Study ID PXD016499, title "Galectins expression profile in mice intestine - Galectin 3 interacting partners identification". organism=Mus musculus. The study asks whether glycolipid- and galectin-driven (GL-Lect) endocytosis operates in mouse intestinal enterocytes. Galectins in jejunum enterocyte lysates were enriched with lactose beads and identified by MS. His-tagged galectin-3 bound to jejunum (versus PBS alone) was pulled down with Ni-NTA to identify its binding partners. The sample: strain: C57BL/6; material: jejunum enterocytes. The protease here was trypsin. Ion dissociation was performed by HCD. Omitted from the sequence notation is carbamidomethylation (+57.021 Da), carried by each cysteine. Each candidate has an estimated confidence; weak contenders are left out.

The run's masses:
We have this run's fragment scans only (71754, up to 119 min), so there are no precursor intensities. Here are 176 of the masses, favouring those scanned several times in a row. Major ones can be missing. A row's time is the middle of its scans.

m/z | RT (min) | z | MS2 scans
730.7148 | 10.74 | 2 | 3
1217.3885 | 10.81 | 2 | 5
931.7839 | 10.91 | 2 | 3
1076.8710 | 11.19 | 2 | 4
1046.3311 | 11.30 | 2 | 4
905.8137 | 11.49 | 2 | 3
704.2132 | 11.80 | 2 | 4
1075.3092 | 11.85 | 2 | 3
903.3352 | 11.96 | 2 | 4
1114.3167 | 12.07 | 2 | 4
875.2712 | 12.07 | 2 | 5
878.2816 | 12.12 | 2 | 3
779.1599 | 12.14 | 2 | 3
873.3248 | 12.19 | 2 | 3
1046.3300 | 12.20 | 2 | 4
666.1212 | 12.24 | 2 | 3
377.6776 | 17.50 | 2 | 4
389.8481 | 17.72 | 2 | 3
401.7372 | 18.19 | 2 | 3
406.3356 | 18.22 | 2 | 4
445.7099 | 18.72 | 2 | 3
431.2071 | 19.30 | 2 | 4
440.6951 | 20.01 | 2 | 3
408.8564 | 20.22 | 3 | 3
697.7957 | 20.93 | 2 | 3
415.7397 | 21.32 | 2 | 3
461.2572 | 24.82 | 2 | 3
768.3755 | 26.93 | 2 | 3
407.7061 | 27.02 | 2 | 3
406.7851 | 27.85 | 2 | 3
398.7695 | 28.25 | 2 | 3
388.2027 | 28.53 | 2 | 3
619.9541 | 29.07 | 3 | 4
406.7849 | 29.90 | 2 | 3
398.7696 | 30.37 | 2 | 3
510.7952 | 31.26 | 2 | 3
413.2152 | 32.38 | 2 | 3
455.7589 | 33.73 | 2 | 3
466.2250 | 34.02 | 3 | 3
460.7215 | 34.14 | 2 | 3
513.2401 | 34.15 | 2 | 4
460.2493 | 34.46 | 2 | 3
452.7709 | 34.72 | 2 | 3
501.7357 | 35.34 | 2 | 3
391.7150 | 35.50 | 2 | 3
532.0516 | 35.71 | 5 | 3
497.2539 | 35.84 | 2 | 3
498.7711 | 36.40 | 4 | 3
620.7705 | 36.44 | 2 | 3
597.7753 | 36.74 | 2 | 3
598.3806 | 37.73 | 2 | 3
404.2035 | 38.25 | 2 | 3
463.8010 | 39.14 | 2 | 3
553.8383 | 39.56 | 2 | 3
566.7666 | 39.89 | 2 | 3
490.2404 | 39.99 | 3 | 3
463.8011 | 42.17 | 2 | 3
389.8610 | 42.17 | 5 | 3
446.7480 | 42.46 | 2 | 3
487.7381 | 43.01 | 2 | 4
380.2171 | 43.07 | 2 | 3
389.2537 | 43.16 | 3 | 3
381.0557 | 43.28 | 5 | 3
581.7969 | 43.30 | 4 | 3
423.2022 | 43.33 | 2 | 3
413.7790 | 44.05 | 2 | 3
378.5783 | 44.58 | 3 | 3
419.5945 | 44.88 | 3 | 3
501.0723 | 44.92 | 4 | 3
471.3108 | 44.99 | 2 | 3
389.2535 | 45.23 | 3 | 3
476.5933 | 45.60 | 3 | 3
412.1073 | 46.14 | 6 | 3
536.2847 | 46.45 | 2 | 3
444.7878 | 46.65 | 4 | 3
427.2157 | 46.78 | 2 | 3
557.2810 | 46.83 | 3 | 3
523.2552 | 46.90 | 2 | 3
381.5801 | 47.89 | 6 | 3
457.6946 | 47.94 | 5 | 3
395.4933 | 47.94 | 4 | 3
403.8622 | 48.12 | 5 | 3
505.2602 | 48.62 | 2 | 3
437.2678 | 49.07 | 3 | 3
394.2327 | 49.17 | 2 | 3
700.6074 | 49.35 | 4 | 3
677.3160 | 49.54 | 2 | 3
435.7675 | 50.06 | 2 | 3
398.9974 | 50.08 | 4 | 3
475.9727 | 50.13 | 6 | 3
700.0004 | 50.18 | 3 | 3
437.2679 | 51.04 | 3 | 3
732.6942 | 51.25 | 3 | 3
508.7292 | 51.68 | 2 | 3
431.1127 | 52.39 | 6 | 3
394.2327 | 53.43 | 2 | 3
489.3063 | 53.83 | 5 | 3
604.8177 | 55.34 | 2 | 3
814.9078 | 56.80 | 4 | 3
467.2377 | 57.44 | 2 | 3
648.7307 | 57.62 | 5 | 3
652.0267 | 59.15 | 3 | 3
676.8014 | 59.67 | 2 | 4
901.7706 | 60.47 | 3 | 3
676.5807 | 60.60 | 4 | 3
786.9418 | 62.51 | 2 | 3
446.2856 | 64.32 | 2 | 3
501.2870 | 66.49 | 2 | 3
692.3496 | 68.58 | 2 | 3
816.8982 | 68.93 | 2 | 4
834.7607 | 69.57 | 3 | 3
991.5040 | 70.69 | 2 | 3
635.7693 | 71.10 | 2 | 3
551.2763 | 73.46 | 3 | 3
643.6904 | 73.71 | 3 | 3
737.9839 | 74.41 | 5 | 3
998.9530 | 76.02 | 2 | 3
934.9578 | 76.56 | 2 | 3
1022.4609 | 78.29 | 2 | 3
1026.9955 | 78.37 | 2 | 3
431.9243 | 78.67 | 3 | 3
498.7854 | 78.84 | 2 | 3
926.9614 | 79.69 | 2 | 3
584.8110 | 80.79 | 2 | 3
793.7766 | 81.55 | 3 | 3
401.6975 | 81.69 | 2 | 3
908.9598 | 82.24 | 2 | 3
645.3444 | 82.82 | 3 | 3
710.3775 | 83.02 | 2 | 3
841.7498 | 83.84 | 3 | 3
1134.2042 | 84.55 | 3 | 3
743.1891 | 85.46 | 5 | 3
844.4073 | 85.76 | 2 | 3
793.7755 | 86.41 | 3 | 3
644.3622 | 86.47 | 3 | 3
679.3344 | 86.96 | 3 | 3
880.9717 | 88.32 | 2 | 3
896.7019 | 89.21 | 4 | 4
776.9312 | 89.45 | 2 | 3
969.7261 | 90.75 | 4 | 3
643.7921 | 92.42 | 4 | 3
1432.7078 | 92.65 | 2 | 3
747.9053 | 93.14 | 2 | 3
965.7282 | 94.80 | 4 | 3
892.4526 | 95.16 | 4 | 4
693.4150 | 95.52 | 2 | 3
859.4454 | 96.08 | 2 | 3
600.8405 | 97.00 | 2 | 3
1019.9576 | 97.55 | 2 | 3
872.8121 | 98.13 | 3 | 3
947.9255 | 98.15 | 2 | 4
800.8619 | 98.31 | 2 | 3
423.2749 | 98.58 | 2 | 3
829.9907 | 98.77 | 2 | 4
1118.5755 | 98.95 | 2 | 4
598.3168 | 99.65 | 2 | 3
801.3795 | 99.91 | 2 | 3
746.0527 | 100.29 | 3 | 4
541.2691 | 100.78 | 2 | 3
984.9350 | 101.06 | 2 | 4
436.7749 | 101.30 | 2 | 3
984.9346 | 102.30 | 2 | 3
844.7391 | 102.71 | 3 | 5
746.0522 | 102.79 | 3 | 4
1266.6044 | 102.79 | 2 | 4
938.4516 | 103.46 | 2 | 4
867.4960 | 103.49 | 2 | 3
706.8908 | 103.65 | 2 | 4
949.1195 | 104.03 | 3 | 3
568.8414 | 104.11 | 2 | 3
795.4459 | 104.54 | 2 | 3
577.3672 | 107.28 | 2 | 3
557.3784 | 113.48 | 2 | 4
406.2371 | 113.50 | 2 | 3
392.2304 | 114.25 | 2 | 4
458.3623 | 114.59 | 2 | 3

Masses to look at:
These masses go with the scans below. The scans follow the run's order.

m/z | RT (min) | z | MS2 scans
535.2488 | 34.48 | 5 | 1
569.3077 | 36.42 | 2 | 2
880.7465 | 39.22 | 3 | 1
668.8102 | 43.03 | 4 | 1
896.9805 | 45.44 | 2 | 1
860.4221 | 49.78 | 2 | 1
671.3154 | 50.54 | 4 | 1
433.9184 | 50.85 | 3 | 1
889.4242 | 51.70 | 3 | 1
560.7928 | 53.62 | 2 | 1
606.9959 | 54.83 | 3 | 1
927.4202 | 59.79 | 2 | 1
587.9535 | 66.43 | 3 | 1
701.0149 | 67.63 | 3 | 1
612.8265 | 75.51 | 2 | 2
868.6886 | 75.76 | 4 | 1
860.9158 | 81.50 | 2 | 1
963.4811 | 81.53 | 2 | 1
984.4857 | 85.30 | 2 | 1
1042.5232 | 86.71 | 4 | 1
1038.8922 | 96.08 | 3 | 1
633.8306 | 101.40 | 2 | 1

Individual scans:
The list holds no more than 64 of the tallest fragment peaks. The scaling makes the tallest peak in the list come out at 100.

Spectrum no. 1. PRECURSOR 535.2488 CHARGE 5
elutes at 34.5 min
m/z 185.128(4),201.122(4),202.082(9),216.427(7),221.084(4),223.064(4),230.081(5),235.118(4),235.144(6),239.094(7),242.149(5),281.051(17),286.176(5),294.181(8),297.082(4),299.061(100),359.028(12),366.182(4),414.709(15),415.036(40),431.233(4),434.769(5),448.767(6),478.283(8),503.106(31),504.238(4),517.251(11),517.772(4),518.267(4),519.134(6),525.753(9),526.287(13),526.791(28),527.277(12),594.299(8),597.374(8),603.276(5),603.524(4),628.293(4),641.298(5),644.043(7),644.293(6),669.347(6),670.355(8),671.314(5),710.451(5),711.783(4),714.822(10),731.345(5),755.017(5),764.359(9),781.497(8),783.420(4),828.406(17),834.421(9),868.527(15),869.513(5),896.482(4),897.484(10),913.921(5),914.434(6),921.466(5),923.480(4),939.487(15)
Peak labels:
y4: 431.23
y5 +Y: 594.30
y6 +H: 731.35
y6 2+: 366.18
y7 +P: 828.41
y7 2+: 414.71
y11 2+: 671.31
y12 2+ +S: 714.82
y13 2+ +V: 764.36
y15 2+ +PW[+15.9949]: 913.92
y20 3+: 755.02
a2: 235.14
Candidate: VYM[+15.9949]GHGGKPW[+15.9949]VSDFNHPHYQAGR
Conf.: 0.25
Also possible: VYMGH[+15.9949]GGKPW[+15.9949]VSDFNHPHYQAGR - 0.05

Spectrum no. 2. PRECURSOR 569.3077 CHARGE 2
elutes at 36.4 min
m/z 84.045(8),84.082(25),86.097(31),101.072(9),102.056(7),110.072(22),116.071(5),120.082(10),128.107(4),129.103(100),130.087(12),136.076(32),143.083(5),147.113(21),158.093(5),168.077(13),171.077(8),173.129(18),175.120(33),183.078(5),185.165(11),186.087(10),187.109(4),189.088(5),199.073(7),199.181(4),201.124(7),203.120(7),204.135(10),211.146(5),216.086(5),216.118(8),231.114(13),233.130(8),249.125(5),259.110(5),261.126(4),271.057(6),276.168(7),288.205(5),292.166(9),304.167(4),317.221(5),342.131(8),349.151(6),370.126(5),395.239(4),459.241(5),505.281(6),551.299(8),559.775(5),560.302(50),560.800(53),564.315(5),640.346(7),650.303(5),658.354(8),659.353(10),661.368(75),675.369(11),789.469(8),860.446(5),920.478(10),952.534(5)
Peak labels:
y1 +R: 175.12
y2 +E: 304.17
y4 +FL: 564.32
y5 +P: 661.37
y6 +K: 789.47
y6 2+: 395.24
y7 +Y: 952.53
y8 2+ +G: 505.28
b2 +QG: 186.09
b3 +Y: 349.15
b2-H2O: 168.08
b4-H2O: 459.24
a1: 101.07
a2: 158.09
p-H2O 2+: 560.30
p-NH3 2+: 560.80
int. YK: 292.17
imm(E-H2O): 84.05
imm(K-NH3): 84.08
imm(L/I): 86.10
imm(E): 102.06
imm(F): 120.08
imm(Y): 136.08
Candidate: QGYKPFLER
Conf.: 0.99

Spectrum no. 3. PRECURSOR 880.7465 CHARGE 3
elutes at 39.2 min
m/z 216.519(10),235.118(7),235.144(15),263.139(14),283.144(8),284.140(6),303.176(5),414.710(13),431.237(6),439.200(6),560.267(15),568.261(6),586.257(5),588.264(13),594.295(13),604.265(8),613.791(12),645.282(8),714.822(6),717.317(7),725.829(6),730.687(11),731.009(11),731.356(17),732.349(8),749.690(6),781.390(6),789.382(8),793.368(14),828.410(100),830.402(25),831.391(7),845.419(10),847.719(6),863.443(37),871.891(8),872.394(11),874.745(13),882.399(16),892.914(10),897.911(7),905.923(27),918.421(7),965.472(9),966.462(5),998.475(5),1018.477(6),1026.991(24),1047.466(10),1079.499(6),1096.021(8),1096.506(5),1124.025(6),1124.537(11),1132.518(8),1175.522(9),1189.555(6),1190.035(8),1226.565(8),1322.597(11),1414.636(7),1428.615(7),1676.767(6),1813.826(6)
Peak labels:
y3 +AGR: 303.18
y4 +Q: 431.24
y5 +Y: 594.30
y6 +H: 731.36
y7 +P: 828.41
y7 2+: 414.71
y8 +H: 965.47
y9 +N: 1079.50
y10 +F: 1226.57
y10 2+: 613.79
y12 +SD: 1428.62
y12 2+: 714.82
y15 2+ +PWV: 905.92
y17 2+ +GK: 998.48
y18 2+ +G: 1026.99
y20 2+ +GH: 1124.03
y20 3+: 749.69
y21 2+ +M: 1189.56
y21 3+: 793.37
y22 3+ +Y: 847.72
b2 +VY: 263.14
b5 +MGH: 588.26
b6 +G: 645.28
b8 +GK: 830.40
b13: 1414.64
y18-NH3 2+: 1018.48
b10-NH3: 1096.51
b16-H2O 2+: 897.91
a2: 235.14
a5: 560.27
p-H2O 3+: 874.75
int. HP: 235.12
int. PW: 284.14
Candidate: VYMGHGGKPWVSDFNHPHYQAGR
Conf.: 0.99
Further peaks fit a co-eluting peptide: YFQFQEEGKEGENR [z=2] - b3 439.20, y5 604.27, y7 789.38, y8 918.42, y9 1047.47, y10 1175.52, y11 1322.60

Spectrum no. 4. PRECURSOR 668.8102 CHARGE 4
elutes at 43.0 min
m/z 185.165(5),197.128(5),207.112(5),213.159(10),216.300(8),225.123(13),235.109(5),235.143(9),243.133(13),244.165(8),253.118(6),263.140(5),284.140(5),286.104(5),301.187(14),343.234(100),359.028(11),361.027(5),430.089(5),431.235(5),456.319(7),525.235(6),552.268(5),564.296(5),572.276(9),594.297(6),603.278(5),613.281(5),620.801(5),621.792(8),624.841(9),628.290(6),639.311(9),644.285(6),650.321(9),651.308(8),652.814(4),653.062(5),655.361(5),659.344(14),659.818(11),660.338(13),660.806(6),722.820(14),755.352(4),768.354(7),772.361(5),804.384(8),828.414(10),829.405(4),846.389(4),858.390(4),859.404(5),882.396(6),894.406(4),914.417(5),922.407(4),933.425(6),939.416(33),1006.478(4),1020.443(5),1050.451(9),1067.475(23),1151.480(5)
Peak labels:
y4: 431.24
y5 +Y: 594.30
y7 +PH: 828.41
y10 2+ +FNH[+15.9949]: 621.79
y12 2+ +SD: 722.82
y13 2+ +V: 772.36
y17 2+: 1006.48
y21 4+: 603.28
y22 3+ +Y: 858.39
b2 +VY: 263.14
b8: 846.39
y10-NH3 2+: 613.28
a2: 235.14
p-CH4SO 4+: 652.81
p-CH4SO 4+ 13C: 653.06
Candidate: VYM[+15.9949]GHGGKPWVSDFNH[+15.9949]PHYQAGR
Conf.: 0.25
Also possible: VYMGH[+15.9949]GGKPWVSDFNH[+15.9949]PHYQAGR - 0.10

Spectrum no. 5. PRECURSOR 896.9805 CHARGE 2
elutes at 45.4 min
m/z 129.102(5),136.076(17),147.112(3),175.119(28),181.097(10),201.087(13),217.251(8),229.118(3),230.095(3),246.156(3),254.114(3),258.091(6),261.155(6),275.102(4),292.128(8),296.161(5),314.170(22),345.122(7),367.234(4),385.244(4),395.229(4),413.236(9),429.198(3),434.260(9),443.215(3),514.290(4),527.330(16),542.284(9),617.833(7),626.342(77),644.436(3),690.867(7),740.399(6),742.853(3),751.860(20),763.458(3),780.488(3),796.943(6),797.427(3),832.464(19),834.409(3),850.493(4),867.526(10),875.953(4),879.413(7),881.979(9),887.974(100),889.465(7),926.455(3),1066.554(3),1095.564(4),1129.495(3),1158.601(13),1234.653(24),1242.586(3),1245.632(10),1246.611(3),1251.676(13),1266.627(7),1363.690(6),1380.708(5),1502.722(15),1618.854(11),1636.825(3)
Peak labels:
y1 +R: 175.12
y2 +A: 246.16
y5 +PAL: 527.33
y7 +PR: 780.49
y8 +S: 867.53
y8 2+: 434.26
y12: 1251.68
y12 2+: 626.34
y13 +E: 1380.71
y13 2+: 690.87
y14 2+ +V: 740.40
y15 2+ +L: 796.94
y16 2+ +A: 832.46
b2 +EA: 201.09
b3 +L: 314.17
b4 +V: 413.24
b5 +E: 542.28
b9: 926.46
b12 +SPR: 1266.63
b13 +P: 1363.69
b16 +ALA: 1618.85
y7-NH3: 763.46
y8-NH3: 850.49
y10-NH3: 1066.55
y12-NH3: 1234.65
y12-NH3 2+: 617.83
b3-H2O: 296.16
b4-H2O: 395.23
a4: 385.24
a5: 514.29
p-H2O 2+: 887.97
int. VE: 229.12
Candidate: EALVEPASESPRPALAR
Conf.: 0.99

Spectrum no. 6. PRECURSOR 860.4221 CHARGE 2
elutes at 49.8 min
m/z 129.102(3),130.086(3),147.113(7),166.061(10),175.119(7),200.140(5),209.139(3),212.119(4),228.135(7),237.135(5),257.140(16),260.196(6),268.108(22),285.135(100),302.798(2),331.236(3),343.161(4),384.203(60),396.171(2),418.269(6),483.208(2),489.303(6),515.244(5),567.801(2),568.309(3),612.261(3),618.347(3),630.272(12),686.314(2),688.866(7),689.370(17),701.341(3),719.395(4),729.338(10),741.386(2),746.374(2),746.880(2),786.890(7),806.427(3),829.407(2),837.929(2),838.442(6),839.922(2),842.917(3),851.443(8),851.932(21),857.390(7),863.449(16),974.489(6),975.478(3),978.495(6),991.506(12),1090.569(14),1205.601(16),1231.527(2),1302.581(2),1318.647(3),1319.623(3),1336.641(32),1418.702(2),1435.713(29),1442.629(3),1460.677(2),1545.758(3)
Peak labels:
y1 +K: 147.11
y2 +I: 260.20
y3 +A: 331.24
y4 +S: 418.27
y5 +A: 489.30
y6 +E: 618.35
y7 +T: 719.40
y8 +S: 806.43
y9 +G: 863.45
y10 +Q: 991.51
y11 +V: 1090.57
y12 +D: 1205.60
y13 +M: 1336.64
y14 +V: 1435.71
y15 2+ +H: 786.89
b2 +FH: 285.14
b3 +V: 384.20
b4 +M: 515.24
b5 +D: 630.27
b6 +V: 729.34
b7 +Q: 857.39
b11: 1231.53
b12 +A: 1302.58
y1-H2O: 129.10
y1-NH3: 130.09
y10-NH3: 974.49
y13-NH3: 1319.62
b5-H2O: 612.26
b14-H2O: 1442.63
a2: 257.14
a6: 701.34
a7: 829.41
int. VQ-CO: 200.14
int. HV-CO: 209.14
int. VQ: 228.14
int. HV: 237.14
int. DVQ: 343.16
Candidate: FHVMDVQGSTEASAIK
Conf.: 0.99

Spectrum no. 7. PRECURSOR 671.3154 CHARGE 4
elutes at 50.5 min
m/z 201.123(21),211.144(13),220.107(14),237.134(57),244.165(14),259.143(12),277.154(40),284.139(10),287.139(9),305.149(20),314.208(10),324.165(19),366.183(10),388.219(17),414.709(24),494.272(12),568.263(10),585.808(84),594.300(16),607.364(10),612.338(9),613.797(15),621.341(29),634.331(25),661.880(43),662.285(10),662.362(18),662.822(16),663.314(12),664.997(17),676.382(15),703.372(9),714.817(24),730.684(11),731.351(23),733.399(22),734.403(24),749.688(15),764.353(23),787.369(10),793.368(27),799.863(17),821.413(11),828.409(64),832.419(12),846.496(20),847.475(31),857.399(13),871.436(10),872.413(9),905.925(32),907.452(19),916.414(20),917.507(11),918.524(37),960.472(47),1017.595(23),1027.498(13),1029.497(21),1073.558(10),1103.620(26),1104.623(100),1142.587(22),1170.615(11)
Compared with scan 3, the neutral mass is about 42.01 Da heavier. The peaks in common include that scan's y6, y7, y7 2+, y10 2+, y12 2+, y15 2+, y20 3+ and y21 3+. Shifted by that mass: scan 3's b2 to 305.15, b8 to 872.41.
Peak labels:
y5: 594.30
y6 +H: 731.35
y6 2+: 366.18
y7 +P: 828.41
y7 2+: 414.71
y10 2+ +FNH: 613.80
y12 2+ +SD: 714.82
y13 2+ +V: 764.35
y14 2+ +W: 857.40
y15 2+ +P: 905.93
y19 3+: 730.68
y20 3+ +G: 749.69
y21 3+ +M: 793.37
b2 +[+42.0106]-VY: 305.15
b8: 872.41
b2-H2O: 287.14
a2: 277.15
Candidate: [+42.0106]-VYMGHGGKPWVSDFNHPHYQAGR
Conf.: 0.70

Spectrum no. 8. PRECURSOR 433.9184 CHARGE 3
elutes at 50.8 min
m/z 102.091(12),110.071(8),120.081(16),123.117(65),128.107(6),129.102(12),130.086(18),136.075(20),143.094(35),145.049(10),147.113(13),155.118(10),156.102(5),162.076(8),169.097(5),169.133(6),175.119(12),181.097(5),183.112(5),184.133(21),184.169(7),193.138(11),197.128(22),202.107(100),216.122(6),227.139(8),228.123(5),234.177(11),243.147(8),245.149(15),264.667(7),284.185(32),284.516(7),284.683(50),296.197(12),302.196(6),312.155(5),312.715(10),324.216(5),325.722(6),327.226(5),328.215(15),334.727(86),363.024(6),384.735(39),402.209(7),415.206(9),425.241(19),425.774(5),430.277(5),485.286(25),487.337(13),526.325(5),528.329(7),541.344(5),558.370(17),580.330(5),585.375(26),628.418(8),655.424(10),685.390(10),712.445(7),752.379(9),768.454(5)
Peak labels: -
Candidate: unassigned

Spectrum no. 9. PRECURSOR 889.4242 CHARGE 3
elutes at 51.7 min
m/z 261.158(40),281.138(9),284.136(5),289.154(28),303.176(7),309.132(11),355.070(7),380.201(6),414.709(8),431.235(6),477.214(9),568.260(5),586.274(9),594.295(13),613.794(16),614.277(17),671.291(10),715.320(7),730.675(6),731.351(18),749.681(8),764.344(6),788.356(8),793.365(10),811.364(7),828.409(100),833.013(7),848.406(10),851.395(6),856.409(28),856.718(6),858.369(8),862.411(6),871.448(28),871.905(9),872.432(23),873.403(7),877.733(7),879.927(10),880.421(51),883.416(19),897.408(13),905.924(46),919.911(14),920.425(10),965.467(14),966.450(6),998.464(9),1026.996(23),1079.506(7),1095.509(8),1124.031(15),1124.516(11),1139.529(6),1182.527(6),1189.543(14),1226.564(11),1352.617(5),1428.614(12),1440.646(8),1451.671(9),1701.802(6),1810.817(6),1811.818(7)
Compared with scan 3, the neutral mass is about 26.03 Da heavier. Recurring here: scan 3's y12, y15 2+, y17 2+, y18 2+, y20 2+, y20 3+, y21 2+ and y21 3+. Moved by the same mass: scan 3's b13 to 1440.65.
Peak labels:
y3 +AGR: 303.18
y4 +Q: 431.24
y5 +Y: 594.30
y6 +H: 731.35
y7 +P: 828.41
y7 2+: 414.71
y8 +H: 965.47
y9 +N: 1079.51
y10 +F: 1226.56
y10 2+: 613.79
y12 +SD: 1428.61
y13 2+ +V: 764.34
y15 +PW: 1810.82
y15 2+: 905.92
y17 2+ +GK: 998.46
y18 2+ +G: 1027.00
y19 2+ +H: 1095.51
y20 2+ +G: 1124.03
y20 3+: 749.68
y21 2+ +M: 1189.54
y21 3+: 793.37
b2 +[+26.0157]-VY: 289.15
b4 +MG: 477.21
b5 +H: 614.28
b6 +G: 671.29
b8 +GK: 856.41
b10 +PW: 1139.53
b13 +VSD: 1440.65
b15 +FN: 1701.80
b15 2+: 851.40
b16 2+ +H: 919.91
b20 2+: 1182.53
y7-NH3: 811.36
y14-H2O 2+: 848.41
y15-NH3 2+: 897.41
a2: 261.16
a5: 586.27
p-H2O 3+: 883.42
int. PW: 284.14
int. HGGK: 380.20
y15 13C: 1811.82
Candidate: [+26.0157]-VYMGHGGKPWVSDFNHPHYQAGR
Conf.: 0.80

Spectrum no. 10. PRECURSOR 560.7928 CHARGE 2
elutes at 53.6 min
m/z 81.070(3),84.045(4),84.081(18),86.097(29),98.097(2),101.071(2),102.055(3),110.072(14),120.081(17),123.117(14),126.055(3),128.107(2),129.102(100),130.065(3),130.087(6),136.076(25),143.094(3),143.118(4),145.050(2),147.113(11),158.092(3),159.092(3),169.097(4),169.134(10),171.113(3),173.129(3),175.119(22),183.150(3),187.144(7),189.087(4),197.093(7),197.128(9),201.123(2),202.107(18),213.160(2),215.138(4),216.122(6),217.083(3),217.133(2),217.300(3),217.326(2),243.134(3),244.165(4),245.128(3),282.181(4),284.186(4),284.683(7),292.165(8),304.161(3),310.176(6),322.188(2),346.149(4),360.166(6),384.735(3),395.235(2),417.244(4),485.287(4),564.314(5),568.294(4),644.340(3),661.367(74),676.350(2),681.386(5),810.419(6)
Relative to scan 2, the neutral mass is about 17.03 Da lighter. Recurring here: that scan's y1, y2, y4, y5 and y6 2+.
Peak labels:
y1 +R: 175.12
y2 +E: 304.16
y3 +L: 417.24
y4 +F: 564.31
y5 +P: 661.37
y6 2+ +K: 395.24
y1-NH3: 158.09
y5-NH3: 644.34
a1: 84.05
imm(K-NH3): 84.08
imm(L/I): 86.10
imm(Q): 101.07
imm(E): 102.06
imm(F): 120.08
imm(Y): 136.08
Candidate: [-17.0265]-QGYKPFLER
Conf.: 0.99

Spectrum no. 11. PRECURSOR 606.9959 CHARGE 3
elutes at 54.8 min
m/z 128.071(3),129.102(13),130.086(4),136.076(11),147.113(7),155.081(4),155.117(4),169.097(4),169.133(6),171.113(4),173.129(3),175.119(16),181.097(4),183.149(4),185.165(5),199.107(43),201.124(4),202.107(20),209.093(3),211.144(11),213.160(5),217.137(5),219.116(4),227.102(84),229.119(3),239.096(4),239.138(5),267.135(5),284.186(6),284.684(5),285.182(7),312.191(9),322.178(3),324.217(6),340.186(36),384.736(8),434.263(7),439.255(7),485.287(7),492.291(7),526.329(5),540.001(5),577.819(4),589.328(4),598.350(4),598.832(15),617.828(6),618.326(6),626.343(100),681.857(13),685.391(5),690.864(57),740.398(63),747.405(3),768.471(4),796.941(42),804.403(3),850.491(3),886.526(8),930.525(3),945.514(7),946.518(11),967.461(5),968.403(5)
Peak labels:
y1 +R: 175.12
y8 2+: 434.26
y11 2+ +ASE: 577.82
y12 2+ +P: 626.34
y13 2+ +E: 690.86
y14 2+ +V: 740.40
y15 2+ +L: 796.94
b2 +[+26.0157]-EA: 227.10
b3 +L: 340.19
b4 +V: 439.26
y8-NH3: 850.49
y12-NH3 2+: 617.83
y13-H2O 2+: 681.86
b2-H2O: 209.09
b3-H2O: 322.18
a1: 128.07
a2: 199.11
a3: 312.19
int. PA: 169.10
int. LV-CO: 185.17
int. VE-CO: 201.12
int. LV: 213.16
int. VE: 229.12
y12-NH3 2+ 13C: 618.33
Candidate: [+26.0157]-EALVEPASESPRPALAR
Conf.: 0.35

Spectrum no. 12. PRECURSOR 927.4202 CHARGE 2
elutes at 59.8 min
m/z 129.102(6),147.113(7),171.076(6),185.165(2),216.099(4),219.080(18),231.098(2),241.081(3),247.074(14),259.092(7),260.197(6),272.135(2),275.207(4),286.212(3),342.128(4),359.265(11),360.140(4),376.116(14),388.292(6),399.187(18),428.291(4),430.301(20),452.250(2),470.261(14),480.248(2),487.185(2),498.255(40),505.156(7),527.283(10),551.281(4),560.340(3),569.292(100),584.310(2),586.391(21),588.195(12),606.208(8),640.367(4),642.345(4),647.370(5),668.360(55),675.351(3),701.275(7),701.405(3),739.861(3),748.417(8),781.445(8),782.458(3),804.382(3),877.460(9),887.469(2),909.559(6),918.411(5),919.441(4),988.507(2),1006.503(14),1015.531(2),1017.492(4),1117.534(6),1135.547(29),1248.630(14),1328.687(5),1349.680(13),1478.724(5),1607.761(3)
Peak labels:
y1 +K: 147.11
y2 +K: 275.21
y3 +L: 388.29
y5 +GD: 560.34
y6 +S: 647.37
y7 +T: 748.42
y8 +E: 877.46
y9 +E: 1006.50
y10 +E: 1135.55
y11 +I: 1248.63
y12 +T: 1349.68
y13 +E: 1478.72
y13 2+: 739.86
y14 +E: 1607.76
y14 2+: 804.38
b2 +DM: 247.07
b3 +E: 376.12
b4 +E: 505.16
b5 +T: 606.21
y1-H2O: 129.10
y10-H2O: 1117.53
b5-H2O: 588.20
b6-H2O: 701.28
a2: 219.08
p-H2O 2+: 918.41
int. EET-H2O: 342.13
int. EET: 360.14
Candidate: DMEETIEEETSGDLKK
Conf.: 0.99

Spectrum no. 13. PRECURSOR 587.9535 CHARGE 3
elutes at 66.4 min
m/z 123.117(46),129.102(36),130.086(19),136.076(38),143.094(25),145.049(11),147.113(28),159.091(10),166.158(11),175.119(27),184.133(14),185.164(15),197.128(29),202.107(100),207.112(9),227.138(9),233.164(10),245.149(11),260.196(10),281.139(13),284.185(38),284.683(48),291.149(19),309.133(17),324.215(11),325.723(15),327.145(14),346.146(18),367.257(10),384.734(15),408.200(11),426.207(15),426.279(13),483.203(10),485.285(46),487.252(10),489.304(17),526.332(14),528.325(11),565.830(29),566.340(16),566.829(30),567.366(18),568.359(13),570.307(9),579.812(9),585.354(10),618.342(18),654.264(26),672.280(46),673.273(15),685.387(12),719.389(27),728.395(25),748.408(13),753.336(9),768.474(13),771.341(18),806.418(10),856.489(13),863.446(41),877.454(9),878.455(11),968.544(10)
Relative to scan 6, the neutral mass is about 42.01 Da heavier. Shared peaks include scan 6's y1, y2, y5, y6, y7, y8 and y9. Moved by the same mass: that scan's b2 to 327.15, b3 to 426.21, b5 to 672.28, b6 to 771.34.
Peak labels:
y1 +K: 147.11
y2 +I: 260.20
y5 +ASA: 489.30
y6 +E: 618.34
y7 +T: 719.39
y8 +S: 806.42
y9 +G: 863.45
b2 +[+42.0106]-FH: 327.15
b3 +V: 426.21
b5 +MD: 672.28
b6 +V: 771.34
y1-H2O: 129.10
y1-NH3: 130.09
y10-H2O 2+: 487.25
b2-H2O: 309.13
b3-H2O: 408.20
b5-H2O: 654.26
b6-H2O: 753.34
int. HVMD: 483.20
Candidate: [+42.0106]-FHVMDVQGSTEASAIK
Conf.: 0.85

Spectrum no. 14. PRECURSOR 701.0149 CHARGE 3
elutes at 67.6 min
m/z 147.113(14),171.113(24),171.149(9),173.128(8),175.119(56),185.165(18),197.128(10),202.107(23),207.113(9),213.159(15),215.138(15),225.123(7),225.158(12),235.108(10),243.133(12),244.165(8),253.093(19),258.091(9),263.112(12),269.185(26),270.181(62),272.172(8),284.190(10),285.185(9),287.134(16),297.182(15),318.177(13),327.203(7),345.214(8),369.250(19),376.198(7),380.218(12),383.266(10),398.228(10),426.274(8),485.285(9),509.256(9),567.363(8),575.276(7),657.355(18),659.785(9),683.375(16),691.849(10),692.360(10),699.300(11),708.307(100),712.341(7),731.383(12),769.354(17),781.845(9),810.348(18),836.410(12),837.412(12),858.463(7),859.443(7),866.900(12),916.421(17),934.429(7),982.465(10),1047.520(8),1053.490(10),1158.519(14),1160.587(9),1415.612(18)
Peak labels:
y1 +K: 147.11
y3 +NG: 318.18
y5 +QE: 575.28
y6 +H: 712.34
y7 +G: 769.35
y8 +F: 916.42
y10 +NQ: 1158.52
y11 2+ +C: 659.79
y12 +P: 1415.61
y12 2+: 708.31
y13 2+ +F: 781.85
y14 2+ +G: 810.35
y15 2+ +L: 866.90
b2 +GL: 171.11
b3 +V: 270.18
b4 +V: 369.25
y12-H2O 2+: 699.30
Candidate: GLVVLGFPCNQFGHQENGK
Conf.: 0.99

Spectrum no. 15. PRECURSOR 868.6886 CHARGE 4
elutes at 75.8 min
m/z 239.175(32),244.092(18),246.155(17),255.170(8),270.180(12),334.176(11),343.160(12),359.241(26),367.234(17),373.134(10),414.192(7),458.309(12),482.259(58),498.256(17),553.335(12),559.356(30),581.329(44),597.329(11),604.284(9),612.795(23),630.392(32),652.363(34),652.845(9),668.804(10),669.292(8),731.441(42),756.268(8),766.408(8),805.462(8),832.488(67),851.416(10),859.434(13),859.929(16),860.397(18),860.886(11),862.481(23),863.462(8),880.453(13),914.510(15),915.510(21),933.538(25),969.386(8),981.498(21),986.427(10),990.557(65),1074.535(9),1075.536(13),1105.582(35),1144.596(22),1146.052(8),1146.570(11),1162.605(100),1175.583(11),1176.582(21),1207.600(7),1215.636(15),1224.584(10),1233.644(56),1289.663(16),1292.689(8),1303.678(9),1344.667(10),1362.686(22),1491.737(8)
Peak labels: -
Candidate: unidentified
Seems to contain ions of: LGYILTCPSNLGTGLR [z=2] - b3 334.18, y9 914.51, y10 1074.54, y11 1175.58, b12 1289.66

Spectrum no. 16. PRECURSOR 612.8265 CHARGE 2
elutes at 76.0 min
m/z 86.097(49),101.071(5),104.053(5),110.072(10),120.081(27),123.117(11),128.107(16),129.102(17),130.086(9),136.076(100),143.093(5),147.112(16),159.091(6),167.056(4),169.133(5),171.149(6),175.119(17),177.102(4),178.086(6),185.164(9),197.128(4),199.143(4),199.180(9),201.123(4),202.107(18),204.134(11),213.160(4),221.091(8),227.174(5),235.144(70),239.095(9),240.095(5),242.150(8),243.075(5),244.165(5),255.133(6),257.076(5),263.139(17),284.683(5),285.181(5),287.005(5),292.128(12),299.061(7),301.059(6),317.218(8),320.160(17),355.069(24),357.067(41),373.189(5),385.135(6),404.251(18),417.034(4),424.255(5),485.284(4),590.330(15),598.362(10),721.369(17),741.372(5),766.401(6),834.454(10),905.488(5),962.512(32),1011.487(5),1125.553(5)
Peak labels:
y1 +K: 147.11
y2 +G: 204.13
y3 +L: 317.22
y4 +S: 404.25
y5 +W: 590.33
y6 +M: 721.37
y7 +L: 834.45
y8 +A: 905.49
y9 +G: 962.51
b2 +VY: 263.14
b3 +G: 320.16
y1-H2O: 129.10
y1-NH3: 130.09
b4-H2O: 373.19
a2: 235.14
int. SL: 201.12
int. YG: 221.09
int. GAL: 242.15
int. YGA: 292.13
imm(L/I): 86.10
imm(M): 104.05
imm(Y): 136.08
imm(W): 159.09
Candidate: VYGALMWSLGK
Conf.: 0.99

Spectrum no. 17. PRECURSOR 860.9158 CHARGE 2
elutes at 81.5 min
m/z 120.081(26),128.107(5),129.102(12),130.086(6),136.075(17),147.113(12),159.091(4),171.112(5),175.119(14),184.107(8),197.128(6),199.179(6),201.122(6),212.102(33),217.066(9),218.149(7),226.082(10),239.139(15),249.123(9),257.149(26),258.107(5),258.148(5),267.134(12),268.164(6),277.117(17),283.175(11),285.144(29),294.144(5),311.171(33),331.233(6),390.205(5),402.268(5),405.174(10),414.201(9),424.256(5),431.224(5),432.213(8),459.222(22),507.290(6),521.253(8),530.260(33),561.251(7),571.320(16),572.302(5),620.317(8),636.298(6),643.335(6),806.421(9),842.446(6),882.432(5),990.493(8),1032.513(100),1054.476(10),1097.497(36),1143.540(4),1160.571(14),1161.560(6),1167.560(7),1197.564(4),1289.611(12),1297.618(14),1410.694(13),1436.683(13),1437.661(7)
Peak labels:
y1 +R: 175.12
y4 +NTM: 521.25
y5 +V: 620.32
y7 +SV: 806.42
y9 +PE: 1032.51
y10 +Q: 1160.57
y11 +E: 1289.61
y12 +F: 1436.68
b2 +[+42.0106]-EI: 285.14
b3 +F: 432.21
b4 +E: 561.25
y10-NH3: 1143.54
b2-H2O: 267.13
b3-H2O: 414.20
a2: 257.15
int. FE-CO: 249.12
int. EQ: 258.11
int. FE: 277.12
int. FEQ: 405.17
imm(F): 120.08
Candidate: [+42.0106]-EIFEQPESVVNTMR
Conf.: 0.75

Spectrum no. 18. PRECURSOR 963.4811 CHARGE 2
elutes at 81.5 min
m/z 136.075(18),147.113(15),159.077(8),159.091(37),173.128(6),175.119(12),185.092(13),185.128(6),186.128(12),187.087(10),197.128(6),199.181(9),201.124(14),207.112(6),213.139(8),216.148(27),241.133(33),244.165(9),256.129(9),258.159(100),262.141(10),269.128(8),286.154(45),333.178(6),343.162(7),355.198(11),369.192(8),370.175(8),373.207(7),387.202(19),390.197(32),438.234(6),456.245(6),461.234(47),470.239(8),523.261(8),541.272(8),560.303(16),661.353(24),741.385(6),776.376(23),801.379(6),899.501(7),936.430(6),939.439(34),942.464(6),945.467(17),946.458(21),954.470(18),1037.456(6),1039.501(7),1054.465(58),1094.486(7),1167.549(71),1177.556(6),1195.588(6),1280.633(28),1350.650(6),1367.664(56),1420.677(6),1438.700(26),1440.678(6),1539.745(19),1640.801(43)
Peak labels:
y1 +K: 147.11
y2 +D: 262.14
y3 +A: 333.18
y4 +G: 390.20
y5 +A: 461.23
y6 +V: 560.30
y7 +T: 661.35
y8 +D: 776.38
y9 +Y: 939.44
y10 +D: 1054.47
y11 +L: 1167.55
y12 +L: 1280.63
y13 +S: 1367.66
y14 +A: 1438.70
y15 +T: 1539.75
y16 +T: 1640.80
b2 +WV: 286.15
b3 +T: 387.20
y13-NH3: 1350.65
b3-H2O: 369.19
b4-H2O: 470.24
b5-H2O: 541.27
b7-H2O: 741.39
a2: 258.16
p-H2O 2+: 954.47
int. AS: 159.08
int. VT-CO: 173.13
int. VT: 201.12
int. VTTA: 373.21
imm(Y): 136.08
imm(W): 159.09
Candidate: WVTTASLLDYDTVAGADK
Conf.: 0.99

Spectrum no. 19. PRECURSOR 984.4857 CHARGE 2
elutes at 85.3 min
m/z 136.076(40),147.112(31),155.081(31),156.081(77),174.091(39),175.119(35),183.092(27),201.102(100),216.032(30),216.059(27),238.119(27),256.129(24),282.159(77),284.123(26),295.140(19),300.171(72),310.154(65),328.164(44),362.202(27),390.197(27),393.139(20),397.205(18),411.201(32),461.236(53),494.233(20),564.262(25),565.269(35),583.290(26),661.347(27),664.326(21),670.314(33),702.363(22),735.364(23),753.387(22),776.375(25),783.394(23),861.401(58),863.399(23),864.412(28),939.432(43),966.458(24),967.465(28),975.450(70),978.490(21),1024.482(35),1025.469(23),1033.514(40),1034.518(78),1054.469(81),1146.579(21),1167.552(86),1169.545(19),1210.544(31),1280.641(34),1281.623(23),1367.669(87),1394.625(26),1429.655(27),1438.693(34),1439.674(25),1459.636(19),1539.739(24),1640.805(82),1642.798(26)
Against scan 18, the neutral mass is about 42.01 Da heavier. Recurring here: scan 18's y9, y10, y11, y12, y13, y14, y15 and y16. Shifted by that mass: that scan's b2 to 328.16.
Peak labels:
y1 +K: 147.11
y4 +GAD: 390.20
y5 +A: 461.24
y7 +TV: 661.35
y8 +D: 776.38
y9 +Y: 939.43
y10 +D: 1054.47
y11 +L: 1167.55
y12 +L: 1280.64
y13 +S: 1367.67
y14 +A: 1438.69
y15 +T: 1539.74
y16 +T: 1640.81
b2 +[+42.0106]-WV: 328.16
b2-H2O: 310.15
b3-H2O: 411.20
b5-H2O: 583.29
b6-H2O: 670.31
b7-H2O: 783.39
a1: 201.10
a2: 300.17
imm(Y): 136.08
Candidate: [+42.0106]-WVTTASLLDYDTVAGADK
Conf.: 0.80

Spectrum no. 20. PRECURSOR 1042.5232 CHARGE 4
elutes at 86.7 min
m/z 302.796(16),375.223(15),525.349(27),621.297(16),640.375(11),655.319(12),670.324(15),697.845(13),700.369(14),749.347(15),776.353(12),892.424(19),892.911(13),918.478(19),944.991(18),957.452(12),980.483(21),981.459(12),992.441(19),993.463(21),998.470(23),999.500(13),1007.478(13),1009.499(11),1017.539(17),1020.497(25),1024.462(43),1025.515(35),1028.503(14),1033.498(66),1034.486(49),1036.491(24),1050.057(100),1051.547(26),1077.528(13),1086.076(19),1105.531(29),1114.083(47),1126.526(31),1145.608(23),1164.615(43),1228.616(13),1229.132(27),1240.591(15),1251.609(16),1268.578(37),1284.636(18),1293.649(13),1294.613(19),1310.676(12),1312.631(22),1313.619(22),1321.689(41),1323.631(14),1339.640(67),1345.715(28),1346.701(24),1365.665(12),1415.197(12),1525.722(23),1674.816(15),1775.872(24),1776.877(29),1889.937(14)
Peak labels:
y4: 525.35
y5 +D: 640.38
y7 +FM: 918.48
y8 +V: 1017.54
y9 +Q: 1145.61
y11 +SL: 1345.72
y14 +DDV: 1674.82
y15 +T: 1775.87
y16 2+ +L: 944.99
y18 2+ +PI: 1050.06
y18 3+: 700.37
y20 2+ +GA: 1114.08
y21 2+ +T: 1164.62
y22 2+ +E: 1229.13
y24 2+ +GQ: 1321.69
b9: 992.44
b10 +L: 1105.53
b11 +Y: 1268.58
b12 +A: 1339.64
b12 2+: 670.32
b13 +W: 1525.72
y23-NH3 2+: 1284.64
y15 13C: 1776.88
Candidate: VNPSQTHNNLYAWGQETGAPILTDDVSLQVFMDHLKK
Conf.: 0.90

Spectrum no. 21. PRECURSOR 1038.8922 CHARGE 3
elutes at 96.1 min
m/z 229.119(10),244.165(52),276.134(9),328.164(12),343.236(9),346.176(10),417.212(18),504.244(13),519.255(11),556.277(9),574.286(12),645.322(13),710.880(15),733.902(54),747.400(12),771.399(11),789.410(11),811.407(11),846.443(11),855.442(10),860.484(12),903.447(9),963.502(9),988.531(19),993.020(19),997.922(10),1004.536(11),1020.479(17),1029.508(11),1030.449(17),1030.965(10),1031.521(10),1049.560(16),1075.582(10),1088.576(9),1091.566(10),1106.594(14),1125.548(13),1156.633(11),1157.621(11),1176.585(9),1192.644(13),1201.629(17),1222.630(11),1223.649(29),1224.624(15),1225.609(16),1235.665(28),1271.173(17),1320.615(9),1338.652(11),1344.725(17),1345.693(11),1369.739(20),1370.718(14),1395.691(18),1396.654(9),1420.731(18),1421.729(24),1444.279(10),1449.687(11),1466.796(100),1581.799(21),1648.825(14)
Peak labels:
y2 +PK: 244.17
y3 +V: 343.24
y6 +FQE: 747.40
y7 +L: 860.48
y8 +Q: 988.53
y12: 1369.74
y13 +P: 1466.80
y13 2+: 733.90
y14 +D: 1581.80
y17 2+ +FQK: 993.02
y18 2+ +L: 1049.56
y20 2+ +TL: 1156.63
y22 2+ +SA: 1235.67
y23 2+ +A: 1271.17
y24 2+ +F: 1344.73
b2 +LD: 229.12
b5 +PTF: 574.29
b6 +A: 645.32
y15-H2O 2+: 846.44
b5-H2O: 556.28
int. FQ: 276.13
int. PTF-H2O: 328.16
int. PTF: 346.18
int. PTFA: 417.21
int. FQEV: 504.24
int. FQKD: 519.26
Candidate: LDPTFASATLLFQKDPPANVQLFQEVPK
Conf.: 0.99

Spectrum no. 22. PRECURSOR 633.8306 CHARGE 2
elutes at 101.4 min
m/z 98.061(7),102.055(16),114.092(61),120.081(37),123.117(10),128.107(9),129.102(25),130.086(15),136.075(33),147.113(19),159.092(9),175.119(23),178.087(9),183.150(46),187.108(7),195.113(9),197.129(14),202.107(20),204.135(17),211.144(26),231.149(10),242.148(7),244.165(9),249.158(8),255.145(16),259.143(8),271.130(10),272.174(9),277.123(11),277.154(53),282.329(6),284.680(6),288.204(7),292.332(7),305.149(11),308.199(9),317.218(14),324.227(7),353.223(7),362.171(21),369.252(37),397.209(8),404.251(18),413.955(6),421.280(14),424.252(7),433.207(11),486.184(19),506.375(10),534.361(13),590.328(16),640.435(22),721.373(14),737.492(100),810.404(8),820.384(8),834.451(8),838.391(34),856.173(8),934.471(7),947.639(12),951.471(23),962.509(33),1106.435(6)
Against scan 16, the neutral mass is about 42.01 Da heavier. Recurring here: that scan's y1, y2, y3, y4, y5, y6, y7 and y9. Shifted by that mass: scan 16's b2 to 305.15, b3 to 362.17.
Peak labels:
y1 +K: 147.11
y2 +G: 204.14
y3 +L: 317.22
y4 +S: 404.25
y5 +W: 590.33
y6 +M: 721.37
y7 +L: 834.45
y9 +GA: 962.51
b2 +[+42.0106]-VY: 305.15
b3 +G: 362.17
b4 +A: 433.21
y1-H2O: 129.10
y1-NH3: 130.09
y2-NH3: 187.11
a1: 114.09
a2: 277.15
int. GAL: 242.15
imm(Y): 136.08
imm(W): 159.09
Candidate: [+42.0106]-VYGALMWSLGK
Conf.: 0.85

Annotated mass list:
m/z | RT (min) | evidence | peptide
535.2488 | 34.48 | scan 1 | VYM[+15.9949]GHGGKPW[+15.9949]VSDFNHPHYQAGR (only a guess)
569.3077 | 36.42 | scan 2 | QGYKPFLER
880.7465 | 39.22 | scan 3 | VYMGHGGKPWVSDFNHPHYQAGR
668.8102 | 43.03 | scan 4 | VYM[+15.9949]GHGGKPWVSDFNH[+15.9949]PHYQAGR (only a guess)
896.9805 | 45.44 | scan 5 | EALVEPASESPRPALAR
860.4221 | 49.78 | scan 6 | FHVMDVQGSTEASAIK
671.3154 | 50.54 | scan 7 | [+42.0106]-VYMGHGGKPWVSDFNHPHYQAGR (uncertain)
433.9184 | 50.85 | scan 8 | unknown
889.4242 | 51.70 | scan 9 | [+26.0157]-VYMGHGGKPWVSDFNHPHYQAGR (uncertain)
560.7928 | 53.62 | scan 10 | [-17.0265]-QGYKPFLER
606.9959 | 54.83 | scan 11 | [+26.0157]-EALVEPASESPRPALAR (only a guess)
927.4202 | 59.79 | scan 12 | DMEETIEEETSGDLKK
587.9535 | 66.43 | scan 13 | [+42.0106]-FHVMDVQGSTEASAIK
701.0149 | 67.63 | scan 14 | GLVVLGFPCNQFGHQENGK
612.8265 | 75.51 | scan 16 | VYGALMWSLGK
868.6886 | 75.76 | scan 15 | unknown
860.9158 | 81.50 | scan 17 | [+42.0106]-EIFEQPESVVNTMR (uncertain)
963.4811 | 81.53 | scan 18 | WVTTASLLDYDTVAGADK
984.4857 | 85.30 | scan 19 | [+42.0106]-WVTTASLLDYDTVAGADK (uncertain)
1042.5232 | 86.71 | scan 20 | VNPSQTHNNLYAWGQETGAPILTDDVSLQVFMDHLKK
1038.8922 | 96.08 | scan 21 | LDPTFASATLLFQKDPPANVQLFQEVPK
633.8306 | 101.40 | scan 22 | [+42.0106]-VYGALMWSLGK